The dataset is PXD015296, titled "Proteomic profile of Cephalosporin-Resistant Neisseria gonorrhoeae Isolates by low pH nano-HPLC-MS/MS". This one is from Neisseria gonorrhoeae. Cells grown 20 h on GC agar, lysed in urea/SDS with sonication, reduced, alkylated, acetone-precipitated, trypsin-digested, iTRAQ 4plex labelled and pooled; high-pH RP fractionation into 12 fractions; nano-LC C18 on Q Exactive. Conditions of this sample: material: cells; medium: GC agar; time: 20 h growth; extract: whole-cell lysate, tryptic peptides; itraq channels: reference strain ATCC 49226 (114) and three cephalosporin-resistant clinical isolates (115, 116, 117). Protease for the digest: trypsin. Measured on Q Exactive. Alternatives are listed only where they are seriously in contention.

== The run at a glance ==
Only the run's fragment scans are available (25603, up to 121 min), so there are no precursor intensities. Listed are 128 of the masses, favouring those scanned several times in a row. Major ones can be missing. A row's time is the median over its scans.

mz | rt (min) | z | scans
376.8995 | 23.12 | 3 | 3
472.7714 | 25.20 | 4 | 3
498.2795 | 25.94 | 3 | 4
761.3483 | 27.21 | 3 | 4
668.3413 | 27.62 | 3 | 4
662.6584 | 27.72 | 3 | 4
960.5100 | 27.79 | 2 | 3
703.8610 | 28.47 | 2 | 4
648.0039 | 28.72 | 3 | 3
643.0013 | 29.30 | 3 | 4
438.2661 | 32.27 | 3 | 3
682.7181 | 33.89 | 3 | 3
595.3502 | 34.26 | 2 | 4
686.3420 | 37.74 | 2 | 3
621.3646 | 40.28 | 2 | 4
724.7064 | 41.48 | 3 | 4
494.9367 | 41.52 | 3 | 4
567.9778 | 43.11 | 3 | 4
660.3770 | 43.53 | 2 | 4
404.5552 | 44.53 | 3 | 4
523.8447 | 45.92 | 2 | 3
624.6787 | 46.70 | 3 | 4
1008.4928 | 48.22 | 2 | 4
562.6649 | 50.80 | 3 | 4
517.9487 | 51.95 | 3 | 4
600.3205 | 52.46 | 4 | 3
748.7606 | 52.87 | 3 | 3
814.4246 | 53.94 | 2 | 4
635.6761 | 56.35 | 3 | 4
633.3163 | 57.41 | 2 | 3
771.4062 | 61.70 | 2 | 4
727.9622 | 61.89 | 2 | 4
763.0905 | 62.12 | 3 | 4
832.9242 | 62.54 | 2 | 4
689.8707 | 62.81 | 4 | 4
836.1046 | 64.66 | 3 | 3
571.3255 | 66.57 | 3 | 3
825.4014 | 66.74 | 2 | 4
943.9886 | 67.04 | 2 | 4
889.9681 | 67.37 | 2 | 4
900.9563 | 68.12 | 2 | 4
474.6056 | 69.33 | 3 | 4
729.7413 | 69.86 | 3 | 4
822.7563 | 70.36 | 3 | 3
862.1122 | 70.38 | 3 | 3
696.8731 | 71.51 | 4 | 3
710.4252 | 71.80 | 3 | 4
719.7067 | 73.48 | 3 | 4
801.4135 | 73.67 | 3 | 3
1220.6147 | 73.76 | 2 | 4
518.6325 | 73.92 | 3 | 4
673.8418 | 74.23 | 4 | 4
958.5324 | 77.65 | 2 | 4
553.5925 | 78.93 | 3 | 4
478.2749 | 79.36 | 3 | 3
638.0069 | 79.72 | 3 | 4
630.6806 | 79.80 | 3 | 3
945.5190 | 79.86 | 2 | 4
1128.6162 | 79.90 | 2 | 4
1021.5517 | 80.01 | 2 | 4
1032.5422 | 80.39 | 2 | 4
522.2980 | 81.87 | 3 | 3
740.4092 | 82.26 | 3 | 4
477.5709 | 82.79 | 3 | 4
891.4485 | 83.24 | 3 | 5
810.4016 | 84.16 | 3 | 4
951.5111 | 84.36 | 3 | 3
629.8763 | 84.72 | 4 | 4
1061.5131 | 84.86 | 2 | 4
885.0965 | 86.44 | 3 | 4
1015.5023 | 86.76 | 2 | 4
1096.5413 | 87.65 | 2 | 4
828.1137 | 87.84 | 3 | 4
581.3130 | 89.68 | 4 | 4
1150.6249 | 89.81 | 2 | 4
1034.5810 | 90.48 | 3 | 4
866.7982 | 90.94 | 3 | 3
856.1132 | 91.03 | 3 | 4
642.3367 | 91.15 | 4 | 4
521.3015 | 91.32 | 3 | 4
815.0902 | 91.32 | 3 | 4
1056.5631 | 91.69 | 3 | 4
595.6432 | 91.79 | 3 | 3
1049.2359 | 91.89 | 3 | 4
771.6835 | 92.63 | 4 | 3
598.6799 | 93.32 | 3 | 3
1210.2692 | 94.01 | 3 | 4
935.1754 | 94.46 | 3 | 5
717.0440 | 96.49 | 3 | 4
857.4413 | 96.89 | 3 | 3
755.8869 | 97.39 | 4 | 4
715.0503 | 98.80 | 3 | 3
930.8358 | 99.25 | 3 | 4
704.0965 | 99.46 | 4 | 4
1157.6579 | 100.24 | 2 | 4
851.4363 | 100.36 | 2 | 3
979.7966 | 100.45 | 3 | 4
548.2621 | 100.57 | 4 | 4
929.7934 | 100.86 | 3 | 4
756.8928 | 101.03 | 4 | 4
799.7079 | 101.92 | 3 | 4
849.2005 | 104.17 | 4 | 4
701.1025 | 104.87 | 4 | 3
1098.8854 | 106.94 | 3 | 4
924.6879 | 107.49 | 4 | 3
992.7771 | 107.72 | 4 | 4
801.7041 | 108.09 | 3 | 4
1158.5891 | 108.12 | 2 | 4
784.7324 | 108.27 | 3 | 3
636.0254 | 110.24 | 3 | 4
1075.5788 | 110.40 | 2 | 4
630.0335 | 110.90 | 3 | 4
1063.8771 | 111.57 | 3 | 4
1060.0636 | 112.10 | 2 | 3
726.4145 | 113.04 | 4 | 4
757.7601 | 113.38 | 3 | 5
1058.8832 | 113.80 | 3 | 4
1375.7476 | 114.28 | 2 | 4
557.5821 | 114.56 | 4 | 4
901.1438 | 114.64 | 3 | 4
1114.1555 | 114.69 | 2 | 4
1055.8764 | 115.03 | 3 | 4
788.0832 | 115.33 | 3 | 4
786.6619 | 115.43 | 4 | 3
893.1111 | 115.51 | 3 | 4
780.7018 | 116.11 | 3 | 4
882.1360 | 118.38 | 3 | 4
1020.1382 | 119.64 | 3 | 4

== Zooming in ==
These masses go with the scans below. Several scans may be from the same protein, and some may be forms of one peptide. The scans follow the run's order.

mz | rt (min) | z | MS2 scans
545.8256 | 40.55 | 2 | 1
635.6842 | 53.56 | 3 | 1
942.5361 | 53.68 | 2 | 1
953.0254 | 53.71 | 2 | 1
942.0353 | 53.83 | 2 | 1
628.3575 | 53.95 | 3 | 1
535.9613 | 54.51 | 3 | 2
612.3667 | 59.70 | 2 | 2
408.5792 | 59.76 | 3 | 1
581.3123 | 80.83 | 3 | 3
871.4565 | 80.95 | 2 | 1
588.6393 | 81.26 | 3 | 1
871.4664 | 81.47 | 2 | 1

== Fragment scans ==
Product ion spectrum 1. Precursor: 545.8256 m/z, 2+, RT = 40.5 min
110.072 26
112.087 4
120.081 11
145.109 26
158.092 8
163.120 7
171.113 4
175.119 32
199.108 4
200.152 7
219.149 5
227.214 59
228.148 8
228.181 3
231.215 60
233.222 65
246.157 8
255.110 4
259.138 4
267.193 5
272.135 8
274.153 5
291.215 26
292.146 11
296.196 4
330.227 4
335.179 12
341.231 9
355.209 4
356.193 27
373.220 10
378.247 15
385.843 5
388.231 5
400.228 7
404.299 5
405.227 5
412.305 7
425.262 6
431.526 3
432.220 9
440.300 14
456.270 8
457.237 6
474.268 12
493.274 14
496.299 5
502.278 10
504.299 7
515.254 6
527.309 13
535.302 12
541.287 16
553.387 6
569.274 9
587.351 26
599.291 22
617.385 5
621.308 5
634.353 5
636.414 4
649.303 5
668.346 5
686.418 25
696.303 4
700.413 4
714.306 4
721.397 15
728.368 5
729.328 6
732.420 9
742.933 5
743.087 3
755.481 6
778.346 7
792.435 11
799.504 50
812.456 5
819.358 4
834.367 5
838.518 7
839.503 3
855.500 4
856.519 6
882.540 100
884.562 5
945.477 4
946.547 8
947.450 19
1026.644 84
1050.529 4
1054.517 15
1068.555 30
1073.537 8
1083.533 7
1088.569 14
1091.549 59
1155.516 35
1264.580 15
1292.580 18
Possible peptides:
#1 [iTRAQ4plex]-M[Oxidation]LVLTPTR, 0.99
Peaks accounted for:
  112.087 imm. R-NH3
  145.109 cleaved tag
  158.092 y1-NH3
  175.119 y1
  259.138 y2-NH3
  292.146 b1
  341.231 b2-CH4SO
  355.209 y3-H2O
  356.193 y3-NH3
  373.220 y3
  405.227 b2
  440.300 b3-CH4SO
  457.237 y4-NH3
  474.268 y4
  504.299 b3
  553.387 b4-CH4SO
  587.351 y5
  617.385 b4
  686.418 y6
  700.413 b5-H2O
  799.504 y7
Likely co-fragmented peptide: [iTRAQ4plex]-ETGHEADRDHVASVFVNR (4+, m/z 546.52): y3 388.231, b3 432.220, y4 535.302, y6 721.397, y7 792.435, b9 1155.516, b10 1292.580

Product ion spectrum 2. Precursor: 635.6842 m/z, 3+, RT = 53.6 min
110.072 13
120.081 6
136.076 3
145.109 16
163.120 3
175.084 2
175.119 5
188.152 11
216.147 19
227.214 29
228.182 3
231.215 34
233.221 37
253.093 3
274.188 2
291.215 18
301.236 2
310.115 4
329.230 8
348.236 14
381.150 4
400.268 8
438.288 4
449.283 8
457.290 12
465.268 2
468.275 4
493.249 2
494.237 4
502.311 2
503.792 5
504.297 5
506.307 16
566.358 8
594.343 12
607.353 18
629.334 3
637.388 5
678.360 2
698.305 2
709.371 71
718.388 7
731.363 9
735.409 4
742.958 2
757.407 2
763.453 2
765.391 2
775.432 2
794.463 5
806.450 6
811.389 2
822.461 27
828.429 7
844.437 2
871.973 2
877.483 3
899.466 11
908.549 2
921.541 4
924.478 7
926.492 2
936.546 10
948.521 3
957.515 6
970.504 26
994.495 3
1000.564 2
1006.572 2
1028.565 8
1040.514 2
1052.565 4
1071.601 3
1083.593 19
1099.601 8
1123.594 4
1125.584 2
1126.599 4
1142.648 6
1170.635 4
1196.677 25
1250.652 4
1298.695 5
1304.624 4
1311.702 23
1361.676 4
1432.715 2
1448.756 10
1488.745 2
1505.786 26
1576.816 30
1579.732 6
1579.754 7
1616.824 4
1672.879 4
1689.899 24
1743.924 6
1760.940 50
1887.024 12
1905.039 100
Possible peptides: unknown

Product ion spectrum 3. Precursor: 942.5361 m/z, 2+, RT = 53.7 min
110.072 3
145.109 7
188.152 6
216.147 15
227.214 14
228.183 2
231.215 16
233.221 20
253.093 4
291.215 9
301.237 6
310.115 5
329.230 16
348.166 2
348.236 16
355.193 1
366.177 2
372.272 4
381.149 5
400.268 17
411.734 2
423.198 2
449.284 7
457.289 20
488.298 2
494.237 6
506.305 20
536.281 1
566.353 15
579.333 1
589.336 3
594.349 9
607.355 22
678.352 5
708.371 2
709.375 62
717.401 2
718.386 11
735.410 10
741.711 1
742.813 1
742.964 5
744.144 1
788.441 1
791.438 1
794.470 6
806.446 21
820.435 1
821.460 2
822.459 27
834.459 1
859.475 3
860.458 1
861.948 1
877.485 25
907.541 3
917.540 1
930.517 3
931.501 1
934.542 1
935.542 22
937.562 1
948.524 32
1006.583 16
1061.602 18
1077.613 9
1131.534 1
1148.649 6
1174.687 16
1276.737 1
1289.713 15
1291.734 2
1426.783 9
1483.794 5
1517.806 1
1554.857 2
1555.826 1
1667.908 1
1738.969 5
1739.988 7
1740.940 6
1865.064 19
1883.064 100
Possible peptides:
#1 [iTRAQ4plex]-ALAGHDLLAAAQTGTGK[iTRAQ4plex] picked at isotope +1, 0.99
Peaks accounted for:
  110.072 imm. H
  145.109 cleaved tag
  188.152 a1
  216.147 b1
  253.093 int HD
  291.215 y1
  301.237 a2
  310.115 int GHD
  329.230 b2
  348.236 y2
  366.177 int HDL
  372.272 a3
  381.149 int AGHD
  400.268 b3
  423.198 int GHDL
  449.284 y3
  457.289 b4
  488.298 y4-H2O
  506.305 y4
  566.353 a5
  579.333 y11-NH3++
  589.336 y5-H2O
  594.349 b5
  607.355 y5
  709.375 b6
  717.401 y6-H2O
  718.386 y6-NH3
  735.410 y6
  788.441 y7-H2O
  806.446 y7
  822.459 b7
  834.459 y16++
  859.475 y8-H2O
  860.458 y8-NH3
  877.485 y8
  907.541 a8
  917.540 b8-H2O
  930.517 y9-H2O
  931.501 y9-NH3
  935.542 b8
  948.524 y9
  1006.583 b9
  1061.602 y10
  1077.613 b10
  1148.649 b11
  1174.687 y11
  1289.713 y12
  1426.783 y13
  1483.794 y14
  1517.806 b15-H2O
  1554.857 y15
  1667.908 y16
  1883.064 parent

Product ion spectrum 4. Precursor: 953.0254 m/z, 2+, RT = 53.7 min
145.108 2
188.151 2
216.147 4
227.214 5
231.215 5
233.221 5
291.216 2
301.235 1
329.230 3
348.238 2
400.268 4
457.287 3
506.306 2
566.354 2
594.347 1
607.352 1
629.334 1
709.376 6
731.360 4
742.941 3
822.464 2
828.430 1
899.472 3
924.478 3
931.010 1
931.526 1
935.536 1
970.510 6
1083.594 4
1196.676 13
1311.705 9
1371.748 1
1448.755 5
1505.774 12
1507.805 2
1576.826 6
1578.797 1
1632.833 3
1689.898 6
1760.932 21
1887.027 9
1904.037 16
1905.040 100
Possible peptides: no reliable match

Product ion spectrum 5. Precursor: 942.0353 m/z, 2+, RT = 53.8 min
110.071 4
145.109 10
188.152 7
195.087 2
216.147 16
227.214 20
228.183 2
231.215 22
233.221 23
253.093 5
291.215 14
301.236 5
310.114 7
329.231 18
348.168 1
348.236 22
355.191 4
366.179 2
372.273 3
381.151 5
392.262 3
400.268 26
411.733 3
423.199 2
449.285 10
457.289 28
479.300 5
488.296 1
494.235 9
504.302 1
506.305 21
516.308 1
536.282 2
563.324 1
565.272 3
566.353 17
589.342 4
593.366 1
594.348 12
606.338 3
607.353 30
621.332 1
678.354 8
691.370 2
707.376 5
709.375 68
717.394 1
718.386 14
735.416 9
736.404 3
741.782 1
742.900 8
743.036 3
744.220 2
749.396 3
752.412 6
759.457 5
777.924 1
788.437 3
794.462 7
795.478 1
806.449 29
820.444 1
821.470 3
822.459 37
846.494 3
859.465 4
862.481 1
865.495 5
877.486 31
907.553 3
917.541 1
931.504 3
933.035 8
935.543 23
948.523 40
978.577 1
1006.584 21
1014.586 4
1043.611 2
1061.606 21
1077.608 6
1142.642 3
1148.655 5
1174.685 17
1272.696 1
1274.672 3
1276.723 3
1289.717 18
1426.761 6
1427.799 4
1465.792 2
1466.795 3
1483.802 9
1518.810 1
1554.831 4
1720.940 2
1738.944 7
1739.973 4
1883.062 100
Possible peptides:
#1 [iTRAQ4plex]-ALAGHDLLAAAQTGTGK[iTRAQ4plex], 0.99
Peaks accounted for:
  110.071 imm. H
  145.109 cleaved tag
  188.152 a1
  195.087 int GH
  216.147 b1
  253.093 int HD
  291.215 y1
  301.236 a2
  310.114 int GHD
  329.231 b2
  348.236 y2
  366.179 int HDL
  372.273 a3
  381.151 int AGHD
  400.268 b3
  423.199 int GHDL
  449.285 y3
  457.289 b4
  488.296 y4-H2O
  506.305 y4
  566.353 a5
  589.342 y5-H2O
  594.348 b5
  607.353 y5
  691.370 b6-H2O
  709.375 b6
  717.394 y6-H2O
  718.386 y6-NH3
  735.416 y6
  777.924 y15++
  788.437 y7-H2O
  794.462 a7
  806.449 y7
  822.459 b7
  877.486 y8
  907.553 a8
  917.541 b8-H2O
  931.504 y9-NH3
  933.035 parent-H2O++
  935.543 b8
  948.523 y9
  1006.584 b9
  1061.606 y10
  1077.608 b10
  1148.655 b11
  1174.685 y11
  1272.696 y12-NH3
  1276.723 b12
  1289.717 y12
  1465.792 y14-H2O
  1466.795 y14-H2O 13C
  1483.802 y14
  1518.810 b15-NH3
  1554.831 y15
  1883.062 parent

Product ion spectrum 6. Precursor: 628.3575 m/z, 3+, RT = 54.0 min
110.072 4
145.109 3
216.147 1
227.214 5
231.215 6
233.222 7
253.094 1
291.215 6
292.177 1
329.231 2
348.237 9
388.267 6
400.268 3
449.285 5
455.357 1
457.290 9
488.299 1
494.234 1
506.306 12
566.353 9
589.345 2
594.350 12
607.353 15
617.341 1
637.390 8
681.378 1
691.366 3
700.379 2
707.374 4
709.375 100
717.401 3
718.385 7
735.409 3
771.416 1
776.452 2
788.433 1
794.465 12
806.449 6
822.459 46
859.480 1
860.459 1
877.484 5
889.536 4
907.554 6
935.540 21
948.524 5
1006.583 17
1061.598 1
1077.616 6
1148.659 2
Same neutral mass as scan 5, in a different charge state and at about the same time. The peaks in common include that scan's y3, y4, y5, y6, y7, y8, y9 and y10.
Possible peptides:
#1 [iTRAQ4plex]-ALAGHDLLAAAQTGTGK[iTRAQ4plex], 0.99
Peaks accounted for:
  110.072 imm. H
  145.109 cleaved tag
  216.147 b1
  253.094 int HD
  291.215 y1
  329.231 b2
  348.237 y2
  400.268 b3
  449.285 y3
  457.290 b4
  488.299 y4-H2O
  506.306 y4
  566.353 a5
  589.345 y5-H2O
  594.350 b5
  607.353 y5
  681.378 a6
  691.366 b6-H2O
  709.375 b6
  717.401 y6-H2O
  718.385 y6-NH3
  735.409 y6
  788.433 y7-H2O
  794.465 a7
  806.449 y7
  822.459 b7
  859.480 y8-H2O
  860.459 y8-NH3
  877.484 y8
  907.554 a8
  935.540 b8
  948.524 y9
  1006.583 b9
  1061.598 y10
  1077.616 b10
  1148.659 b11

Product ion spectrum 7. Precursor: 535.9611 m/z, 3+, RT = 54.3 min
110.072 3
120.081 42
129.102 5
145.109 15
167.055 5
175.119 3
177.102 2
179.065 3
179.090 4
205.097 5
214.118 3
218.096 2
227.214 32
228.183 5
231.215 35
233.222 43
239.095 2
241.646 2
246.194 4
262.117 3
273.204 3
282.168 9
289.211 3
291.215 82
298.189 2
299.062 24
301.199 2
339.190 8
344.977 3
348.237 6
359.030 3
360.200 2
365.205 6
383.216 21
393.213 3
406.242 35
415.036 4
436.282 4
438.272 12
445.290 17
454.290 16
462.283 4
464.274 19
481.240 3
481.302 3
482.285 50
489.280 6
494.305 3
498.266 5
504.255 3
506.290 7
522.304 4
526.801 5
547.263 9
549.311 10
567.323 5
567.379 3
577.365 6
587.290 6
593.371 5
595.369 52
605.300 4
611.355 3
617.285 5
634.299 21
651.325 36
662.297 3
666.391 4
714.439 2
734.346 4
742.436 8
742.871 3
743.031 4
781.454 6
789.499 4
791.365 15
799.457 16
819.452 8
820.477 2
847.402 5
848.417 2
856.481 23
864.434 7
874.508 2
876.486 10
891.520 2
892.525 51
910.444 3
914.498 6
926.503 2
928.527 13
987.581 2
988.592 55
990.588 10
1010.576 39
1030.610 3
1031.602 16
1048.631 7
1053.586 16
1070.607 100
Possible peptides:
#1 [iTRAQ4plex]-HTVLFGGVNMDK[iTRAQ4plex], 0.99
Peaks accounted for:
  110.072 imm. H
  120.081 imm. F
  145.109 cleaved tag
  214.118 int GGV
  241.646 b3++
  262.117 int FGG
  273.204 y1-H2O
  282.168 b1
  291.215 y1
  298.189 b4++
  365.205 b2-H2O
  383.216 b2
  406.242 y2
  454.290 a3
  464.274 b3-H2O
  482.285 b3
  595.369 b4
  634.299 y4-NH3
  651.325 y4
  714.439 a5
  742.436 b5
  781.454 b6-H2O
  799.457 b6
  856.481 b7
  864.434 y7

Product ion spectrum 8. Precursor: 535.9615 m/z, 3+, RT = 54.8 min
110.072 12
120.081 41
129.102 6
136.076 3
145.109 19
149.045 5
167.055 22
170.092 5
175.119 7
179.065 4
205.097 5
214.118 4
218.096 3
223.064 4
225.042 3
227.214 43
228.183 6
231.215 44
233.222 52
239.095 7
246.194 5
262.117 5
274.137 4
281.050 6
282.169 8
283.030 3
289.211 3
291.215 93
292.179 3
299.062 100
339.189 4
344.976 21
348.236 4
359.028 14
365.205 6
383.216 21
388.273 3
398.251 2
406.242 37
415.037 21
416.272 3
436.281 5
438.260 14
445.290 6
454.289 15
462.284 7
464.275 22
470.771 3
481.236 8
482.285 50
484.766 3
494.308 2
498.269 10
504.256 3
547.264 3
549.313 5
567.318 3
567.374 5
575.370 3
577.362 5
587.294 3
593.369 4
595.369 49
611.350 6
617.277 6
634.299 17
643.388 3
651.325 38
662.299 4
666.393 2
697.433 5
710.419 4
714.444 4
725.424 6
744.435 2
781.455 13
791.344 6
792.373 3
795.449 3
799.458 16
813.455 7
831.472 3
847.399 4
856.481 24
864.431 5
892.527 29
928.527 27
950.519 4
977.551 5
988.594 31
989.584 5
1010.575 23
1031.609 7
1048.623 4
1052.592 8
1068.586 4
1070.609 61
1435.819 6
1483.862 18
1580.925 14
The same precursor as scan 7. The peaks in common include scan 7's b3, b4, b6, b7, y1, y2, y4 and y7.
Possible peptides:
#1 [iTRAQ4plex]-HTVLFGGVNMDK[iTRAQ4plex], 0.99
Peaks accounted for:
  110.072 imm. H
  120.081 imm. F
  145.109 cleaved tag
  214.118 int GGV
  262.117 int FGG
  282.169 b1
  291.215 y1
  365.205 b2-H2O
  383.216 b2
  406.242 y2
  454.289 a3
  464.275 b3-H2O
  482.285 b3
  567.374 a4
  577.362 b4-H2O
  595.369 b4
  634.299 y4-NH3
  651.325 y4
  781.455 b6-H2O
  799.458 b6
  856.481 b7
  864.431 y7

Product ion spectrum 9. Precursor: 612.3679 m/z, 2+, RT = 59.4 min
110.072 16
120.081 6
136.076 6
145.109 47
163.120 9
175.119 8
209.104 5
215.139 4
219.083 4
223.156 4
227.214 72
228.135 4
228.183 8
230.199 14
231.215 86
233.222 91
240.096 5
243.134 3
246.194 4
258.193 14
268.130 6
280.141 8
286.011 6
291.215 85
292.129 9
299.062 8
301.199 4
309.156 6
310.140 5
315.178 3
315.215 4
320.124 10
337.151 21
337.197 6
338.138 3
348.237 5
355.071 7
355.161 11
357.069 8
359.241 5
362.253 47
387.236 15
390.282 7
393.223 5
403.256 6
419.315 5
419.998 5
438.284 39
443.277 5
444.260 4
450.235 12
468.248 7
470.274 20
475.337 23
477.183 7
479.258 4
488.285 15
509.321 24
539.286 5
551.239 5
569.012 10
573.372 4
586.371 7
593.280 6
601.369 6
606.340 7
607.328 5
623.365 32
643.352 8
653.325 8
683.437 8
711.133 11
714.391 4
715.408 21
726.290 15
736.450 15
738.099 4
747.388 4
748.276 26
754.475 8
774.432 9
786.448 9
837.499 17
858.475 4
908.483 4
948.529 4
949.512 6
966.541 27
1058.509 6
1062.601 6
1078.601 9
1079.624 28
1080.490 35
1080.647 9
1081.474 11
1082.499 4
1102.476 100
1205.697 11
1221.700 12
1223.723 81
Possible peptides:
#1 [iTRAQ4plex]-LETLNAFK[iTRAQ4plex], 0.99
Peaks accounted for:
  120.081 imm. F
  145.109 cleaved tag
  230.199 a1
  258.193 b1
  291.215 y1
  359.241 a2
  387.236 b2
  438.284 y2
  470.274 b3-H2O
  488.285 b3
  509.321 y3
  573.372 a4
  601.369 b4
  606.340 y4-NH3
  623.365 y4
  715.408 b5
  736.450 y5
  786.448 b6
  837.499 y6
  948.529 y7-H2O
  949.512 y7-NH3
  966.541 y7
  1223.723 parent

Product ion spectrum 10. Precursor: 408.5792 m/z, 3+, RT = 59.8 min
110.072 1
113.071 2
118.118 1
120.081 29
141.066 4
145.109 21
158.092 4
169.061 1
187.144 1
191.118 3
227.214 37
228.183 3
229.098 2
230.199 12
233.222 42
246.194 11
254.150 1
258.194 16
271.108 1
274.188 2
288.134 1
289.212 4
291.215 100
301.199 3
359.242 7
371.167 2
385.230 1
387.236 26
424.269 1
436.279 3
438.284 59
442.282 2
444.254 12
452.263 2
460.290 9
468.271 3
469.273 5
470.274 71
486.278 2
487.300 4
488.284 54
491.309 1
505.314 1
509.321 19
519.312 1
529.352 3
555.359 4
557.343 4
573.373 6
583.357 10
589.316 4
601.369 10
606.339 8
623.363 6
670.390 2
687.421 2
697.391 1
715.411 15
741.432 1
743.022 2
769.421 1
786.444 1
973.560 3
The same neutral mass as scan 9, in a different charge state and at about the same time. Recurring here: that scan's b3, b4, b5, b6, y1, y2, y3 and y4.
Possible peptides:
#1 [iTRAQ4plex]-LETLNAFK[iTRAQ4plex], 0.99
Peaks accounted for:
  120.081 imm. F
  145.109 cleaved tag
  230.199 a1
  258.194 b1
  274.188 y1-NH3
  291.215 y1
  359.242 a2
  387.236 b2
  438.284 y2
  460.290 a3
  470.274 b3-H2O
  488.284 b3
  491.309 y3-H2O
  509.321 y3
  573.373 a4
  583.357 b4-H2O
  601.369 b4
  606.339 y4-NH3
  623.363 y4
  687.421 a5
  715.411 b5
  769.421 b6-NH3
  786.444 b6

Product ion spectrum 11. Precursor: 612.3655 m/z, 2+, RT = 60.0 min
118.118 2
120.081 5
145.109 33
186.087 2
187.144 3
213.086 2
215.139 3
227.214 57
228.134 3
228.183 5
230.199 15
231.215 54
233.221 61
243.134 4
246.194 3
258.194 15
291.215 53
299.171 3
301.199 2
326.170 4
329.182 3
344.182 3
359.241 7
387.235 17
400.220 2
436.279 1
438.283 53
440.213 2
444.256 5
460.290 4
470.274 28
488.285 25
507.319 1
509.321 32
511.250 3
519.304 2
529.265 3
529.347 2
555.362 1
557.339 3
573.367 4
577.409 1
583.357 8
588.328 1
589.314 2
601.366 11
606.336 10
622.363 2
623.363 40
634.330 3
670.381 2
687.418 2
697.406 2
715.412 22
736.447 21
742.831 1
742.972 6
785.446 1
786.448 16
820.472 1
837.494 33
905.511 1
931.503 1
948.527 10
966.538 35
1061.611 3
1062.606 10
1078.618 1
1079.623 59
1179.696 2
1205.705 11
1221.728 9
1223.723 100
The same neutral mass as scan 10, in a different charge state and at about the same time. The peaks in common include scan 10's b3, b4, b5, b6, y1, y2, y3 and y4.
Possible peptides:
#1 [iTRAQ4plex]-LETLNAFK[iTRAQ4plex], 0.99
Peaks accounted for:
  120.081 imm. F
  145.109 cleaved tag
  186.087 int NA
  187.144 int TL-CO
  215.139 int TL
  228.134 int LN
  230.199 a1
  258.194 b1
  291.215 y1
  299.171 int LNA
  326.170 int ETL-H2O
  329.182 int TLN
  344.182 int ETL
  359.241 a2
  387.235 b2
  400.220 int TLNA
  438.283 y2
  460.290 a3
  470.274 b3-H2O
  488.285 b3
  509.321 y3
  583.357 b4-H2O
  601.366 b4
  606.336 y4-NH3
  623.363 y4
  687.418 a5
  697.406 b5-H2O
  715.412 b5
  736.447 y5
  786.448 b6
  820.472 y6-NH3
  837.494 y6
  948.527 y7-H2O
  966.538 y7
  1223.723 parent

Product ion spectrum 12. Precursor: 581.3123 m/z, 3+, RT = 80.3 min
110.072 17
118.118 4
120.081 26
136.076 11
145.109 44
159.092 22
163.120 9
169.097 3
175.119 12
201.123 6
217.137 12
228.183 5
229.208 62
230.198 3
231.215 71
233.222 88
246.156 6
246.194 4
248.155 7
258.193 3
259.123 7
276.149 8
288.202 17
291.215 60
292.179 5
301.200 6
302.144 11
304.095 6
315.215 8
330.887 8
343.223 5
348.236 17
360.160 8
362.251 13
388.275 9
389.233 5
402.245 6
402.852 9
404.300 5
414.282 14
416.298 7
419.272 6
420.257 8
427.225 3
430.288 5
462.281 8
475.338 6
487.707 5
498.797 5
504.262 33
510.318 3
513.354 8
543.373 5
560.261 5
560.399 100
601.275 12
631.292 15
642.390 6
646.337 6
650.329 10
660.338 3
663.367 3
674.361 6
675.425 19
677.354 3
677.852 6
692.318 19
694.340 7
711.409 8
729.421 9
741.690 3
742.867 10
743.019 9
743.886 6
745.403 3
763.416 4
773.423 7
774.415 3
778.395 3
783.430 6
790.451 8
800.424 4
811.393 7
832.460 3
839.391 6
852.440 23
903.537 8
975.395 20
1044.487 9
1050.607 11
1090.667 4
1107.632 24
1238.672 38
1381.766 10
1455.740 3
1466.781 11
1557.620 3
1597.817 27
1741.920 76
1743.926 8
Possible peptides:
#1 [iTRAQ4plex]-MLDMGFIDDIRK[iTRAQ4plex], 0.99
Peaks accounted for:
  120.081 imm. F
  145.109 cleaved tag
  248.155 a1
  276.149 b1
  291.215 y1
  304.095 int DMG
  360.160 int LDM
  389.233 b2
  430.288 y2-NH3
  504.262 b3
  543.373 y3-NH3
  560.399 y3
  675.425 y4
  677.354 y10++
  692.318 b5
  773.423 y5-NH3
  790.451 y5
  811.393 a6
  839.391 b6
  903.537 y6
  1050.607 y7
  1107.632 y8
  1238.672 y9
  1466.781 y11
  1741.920 parent

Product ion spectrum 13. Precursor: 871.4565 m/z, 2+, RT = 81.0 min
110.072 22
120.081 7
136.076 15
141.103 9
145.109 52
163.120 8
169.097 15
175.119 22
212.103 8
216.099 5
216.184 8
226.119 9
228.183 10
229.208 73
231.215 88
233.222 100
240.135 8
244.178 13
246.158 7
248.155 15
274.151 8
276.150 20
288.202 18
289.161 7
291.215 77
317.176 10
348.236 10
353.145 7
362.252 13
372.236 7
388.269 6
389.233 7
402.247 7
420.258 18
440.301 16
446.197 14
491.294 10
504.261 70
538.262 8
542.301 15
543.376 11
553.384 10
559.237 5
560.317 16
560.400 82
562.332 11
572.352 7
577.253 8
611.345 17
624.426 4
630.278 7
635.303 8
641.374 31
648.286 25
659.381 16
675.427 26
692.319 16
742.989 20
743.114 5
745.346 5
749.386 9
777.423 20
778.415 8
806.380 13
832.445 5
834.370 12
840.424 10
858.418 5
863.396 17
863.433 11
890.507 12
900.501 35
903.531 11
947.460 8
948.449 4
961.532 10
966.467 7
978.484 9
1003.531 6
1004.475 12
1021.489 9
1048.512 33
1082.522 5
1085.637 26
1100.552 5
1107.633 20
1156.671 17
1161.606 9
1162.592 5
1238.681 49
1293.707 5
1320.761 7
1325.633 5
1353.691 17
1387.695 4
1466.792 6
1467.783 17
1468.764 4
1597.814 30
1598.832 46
Same neutral mass as scan 12, in a different charge state. Shared peaks include that scan's b5, y1, y3, y4, y6, y8, y9 and y11.
Possible peptides:
#1 [iTRAQ4plex]-MLDMGFIDDIRK[iTRAQ4plex], 0.90
Peaks accounted for:
  120.081 imm. F
  145.109 cleaved tag
  248.155 a1
  276.150 b1
  291.215 y1
  389.233 b2
  504.261 b3
  543.376 y3-NH3
  560.400 y3
  635.303 b4
  675.427 y4
  692.319 b5
  903.531 y6
  1107.633 y8
  1238.681 y9
  1353.691 y10
  1466.792 y11
Likely co-fragmented peptide: [iTRAQ4plex]-VPVIAGTGANNTVEAIALSQAAEK[iTRAQ4plex] (3+, m/z 871.49): y2 420.258, b3 440.301, y3 491.294, b4 553.384, y4 562.332, y6 777.423, y7 890.507, b14 1467.783

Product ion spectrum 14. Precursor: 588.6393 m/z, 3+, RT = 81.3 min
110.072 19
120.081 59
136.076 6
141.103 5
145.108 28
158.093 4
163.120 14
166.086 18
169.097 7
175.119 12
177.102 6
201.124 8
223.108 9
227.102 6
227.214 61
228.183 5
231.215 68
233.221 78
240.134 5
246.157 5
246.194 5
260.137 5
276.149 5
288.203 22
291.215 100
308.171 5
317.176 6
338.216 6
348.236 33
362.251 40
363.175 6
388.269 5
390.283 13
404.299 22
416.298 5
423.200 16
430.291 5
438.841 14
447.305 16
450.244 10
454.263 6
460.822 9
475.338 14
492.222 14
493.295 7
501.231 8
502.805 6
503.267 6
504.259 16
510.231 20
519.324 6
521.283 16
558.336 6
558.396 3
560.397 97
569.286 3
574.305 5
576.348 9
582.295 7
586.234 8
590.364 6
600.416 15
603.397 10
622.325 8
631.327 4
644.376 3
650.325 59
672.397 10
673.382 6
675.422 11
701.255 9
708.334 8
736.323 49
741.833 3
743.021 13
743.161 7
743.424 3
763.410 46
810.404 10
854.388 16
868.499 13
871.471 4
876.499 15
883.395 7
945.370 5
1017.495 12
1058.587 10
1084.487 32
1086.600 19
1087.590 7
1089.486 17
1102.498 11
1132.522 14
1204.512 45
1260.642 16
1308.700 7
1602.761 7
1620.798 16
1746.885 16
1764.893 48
Possible peptides: unassigned

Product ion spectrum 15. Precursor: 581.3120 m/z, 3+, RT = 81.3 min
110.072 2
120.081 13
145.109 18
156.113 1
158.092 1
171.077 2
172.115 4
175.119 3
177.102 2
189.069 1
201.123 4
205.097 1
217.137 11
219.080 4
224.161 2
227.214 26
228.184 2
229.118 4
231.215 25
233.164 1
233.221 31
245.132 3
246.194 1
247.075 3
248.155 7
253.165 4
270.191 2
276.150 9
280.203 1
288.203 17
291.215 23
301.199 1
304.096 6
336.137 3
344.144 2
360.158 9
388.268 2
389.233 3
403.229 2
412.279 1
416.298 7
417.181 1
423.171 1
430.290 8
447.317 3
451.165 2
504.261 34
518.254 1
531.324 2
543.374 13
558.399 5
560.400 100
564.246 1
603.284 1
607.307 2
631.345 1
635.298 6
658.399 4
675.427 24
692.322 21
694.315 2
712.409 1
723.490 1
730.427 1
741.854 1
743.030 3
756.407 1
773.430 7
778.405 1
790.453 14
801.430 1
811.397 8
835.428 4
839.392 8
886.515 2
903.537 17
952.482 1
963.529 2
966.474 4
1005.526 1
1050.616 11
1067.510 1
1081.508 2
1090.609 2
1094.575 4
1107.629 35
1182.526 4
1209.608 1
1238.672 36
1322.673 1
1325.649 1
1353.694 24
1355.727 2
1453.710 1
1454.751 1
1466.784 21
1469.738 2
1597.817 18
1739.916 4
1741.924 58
Same precursor as scan 12. Recurring here: that scan's y1, y3, y4, y5, y6, y8, y9 and y11.
Possible peptides:
#1 [iTRAQ4plex]-MLDMGFIDDIRK[iTRAQ4plex], 0.99
Peaks accounted for:
  120.081 imm. F
  145.109 cleaved tag
  177.102 int GF-CO
  189.069 int MG
  201.123 int LD-CO
  205.097 int GF
  219.080 int DM-CO
  224.161 y2++
  229.118 int LD
  247.075 int DM
  248.155 a1
  270.191 int IR
  276.150 b1
  291.215 y1
  304.096 int DMG
  336.137 int MGF
  344.144 int IDD
  360.158 int LDM
  389.233 b2
  417.181 int LDMG
  430.290 y2-NH3
  447.317 y2
  451.165 int DMGF
  504.261 b3
  543.374 y3-NH3
  560.400 y3
  607.307 a4
  635.298 b4
  658.399 y4-NH3
  675.427 y4
  692.322 b5
  773.430 y5-NH3
  790.453 y5
  811.397 a6
  839.392 b6
  886.515 y6-NH3
  903.537 y6
  952.482 b7
  1067.510 b8
  1090.609 y8-NH3
  1107.629 y8
  1182.526 b9
  1238.672 y9
  1353.694 y10
  1466.784 y11
  1741.924 parent

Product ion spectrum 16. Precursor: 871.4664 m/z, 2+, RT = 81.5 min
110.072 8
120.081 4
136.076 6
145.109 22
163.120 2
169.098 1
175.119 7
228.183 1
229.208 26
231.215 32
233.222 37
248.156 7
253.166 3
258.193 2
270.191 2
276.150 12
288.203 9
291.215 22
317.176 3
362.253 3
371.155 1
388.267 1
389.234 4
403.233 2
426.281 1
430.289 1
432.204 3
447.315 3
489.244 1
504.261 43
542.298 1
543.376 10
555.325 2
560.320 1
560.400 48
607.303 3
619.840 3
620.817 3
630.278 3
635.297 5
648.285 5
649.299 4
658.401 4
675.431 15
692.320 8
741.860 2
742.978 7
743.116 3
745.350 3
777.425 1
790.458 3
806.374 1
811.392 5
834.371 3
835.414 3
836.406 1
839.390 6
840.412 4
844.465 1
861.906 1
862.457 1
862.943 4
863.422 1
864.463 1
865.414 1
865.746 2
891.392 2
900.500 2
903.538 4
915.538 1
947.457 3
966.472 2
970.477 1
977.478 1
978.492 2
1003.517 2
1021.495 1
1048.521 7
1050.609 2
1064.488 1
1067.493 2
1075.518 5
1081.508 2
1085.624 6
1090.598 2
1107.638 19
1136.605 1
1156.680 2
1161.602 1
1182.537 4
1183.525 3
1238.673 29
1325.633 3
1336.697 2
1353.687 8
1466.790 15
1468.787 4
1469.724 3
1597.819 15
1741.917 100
The same neutral mass as scan 12, in a different charge state. Shared peaks include scan 12's y3, y4, y5, y6, y7, y8, y9 and y11.
Possible peptides:
#1 [iTRAQ4plex]-MLDMGFIDDIRK[iTRAQ4plex], 0.99
Peaks accounted for:
  120.081 imm. F
  145.109 cleaved tag
  248.156 a1
  270.191 int IR
  276.150 b1
  291.215 y1
  389.234 b2
  430.289 y2-NH3
  447.315 y2
  504.261 b3
  543.376 y3-NH3
  560.400 y3
  607.303 a4
  619.840 y9++
  635.297 b4
  658.401 y4-NH3
  675.431 y4
  692.320 b5
  790.458 y5
  811.392 a6
  839.390 b6
  862.457 parent-H2O++
  862.943 parent-NH3++
  903.538 y6
  1050.609 y7
  1067.493 b8
  1090.598 y8-NH3
  1107.638 y8
  1182.537 b9
  1238.673 y9
  1353.687 y10
  1466.790 y11
  1741.917 parent

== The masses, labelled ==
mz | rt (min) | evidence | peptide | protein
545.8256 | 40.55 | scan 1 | [iTRAQ4plex]-M[Oxidation]LVLTPTR | DEAD-box ATP-dependent RNA helicase RhpA (A0A1D3HRI4)
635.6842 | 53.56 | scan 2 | no label | -
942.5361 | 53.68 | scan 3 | [iTRAQ4plex]-ALAGHDLLAAAQTGTGK[iTRAQ4plex] picked at isotope +1 | DEAD-box ATP-dependent RNA helicase RhpA (A0A1D3HRI4)
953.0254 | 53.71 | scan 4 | no label | -
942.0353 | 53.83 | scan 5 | [iTRAQ4plex]-ALAGHDLLAAAQTGTGK[iTRAQ4plex] | DEAD-box ATP-dependent RNA helicase RhpA (A0A1D3HRI4)
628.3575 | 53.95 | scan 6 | [iTRAQ4plex]-ALAGHDLLAAAQTGTGK[iTRAQ4plex] | DEAD-box ATP-dependent RNA helicase RhpA (A0A1D3HRI4)
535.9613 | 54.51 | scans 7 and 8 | [iTRAQ4plex]-HTVLFGGVNMDK[iTRAQ4plex] | DEAD-box ATP-dependent RNA helicase RhpA (A0A1D3HRI4)
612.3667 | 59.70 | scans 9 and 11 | [iTRAQ4plex]-LETLNAFK[iTRAQ4plex] | DEAD-box ATP-dependent RNA helicase RhpA (A0A1D3HRI4)
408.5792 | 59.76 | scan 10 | [iTRAQ4plex]-LETLNAFK[iTRAQ4plex] | DEAD-box ATP-dependent RNA helicase RhpA (A0A1D3HRI4)
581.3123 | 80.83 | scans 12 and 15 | [iTRAQ4plex]-MLDMGFIDDIRK[iTRAQ4plex] | DEAD-box ATP-dependent RNA helicase RhpA (A0A1D3HRI4)
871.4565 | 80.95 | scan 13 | [iTRAQ4plex]-MLDMGFIDDIRK[iTRAQ4plex] | DEAD-box ATP-dependent RNA helicase RhpA (A0A1D3HRI4)
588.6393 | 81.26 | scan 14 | no label | -
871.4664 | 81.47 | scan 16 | [iTRAQ4plex]-MLDMGFIDDIRK[iTRAQ4plex] | DEAD-box ATP-dependent RNA helicase RhpA (A0A1D3HRI4)

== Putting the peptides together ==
- Scans 1, 3, 5, 6, 7, 8, 9, 10, 11, 12, 13, 15 and 16: 5 peptides of DEAD-box ATP-dependent RNA helicase RhpA (rhlE_2, A0A1D3HRI4). These scans cover residues 37-53, 82-89, 110-121, 165-176 and 289-296 of its 457 residues.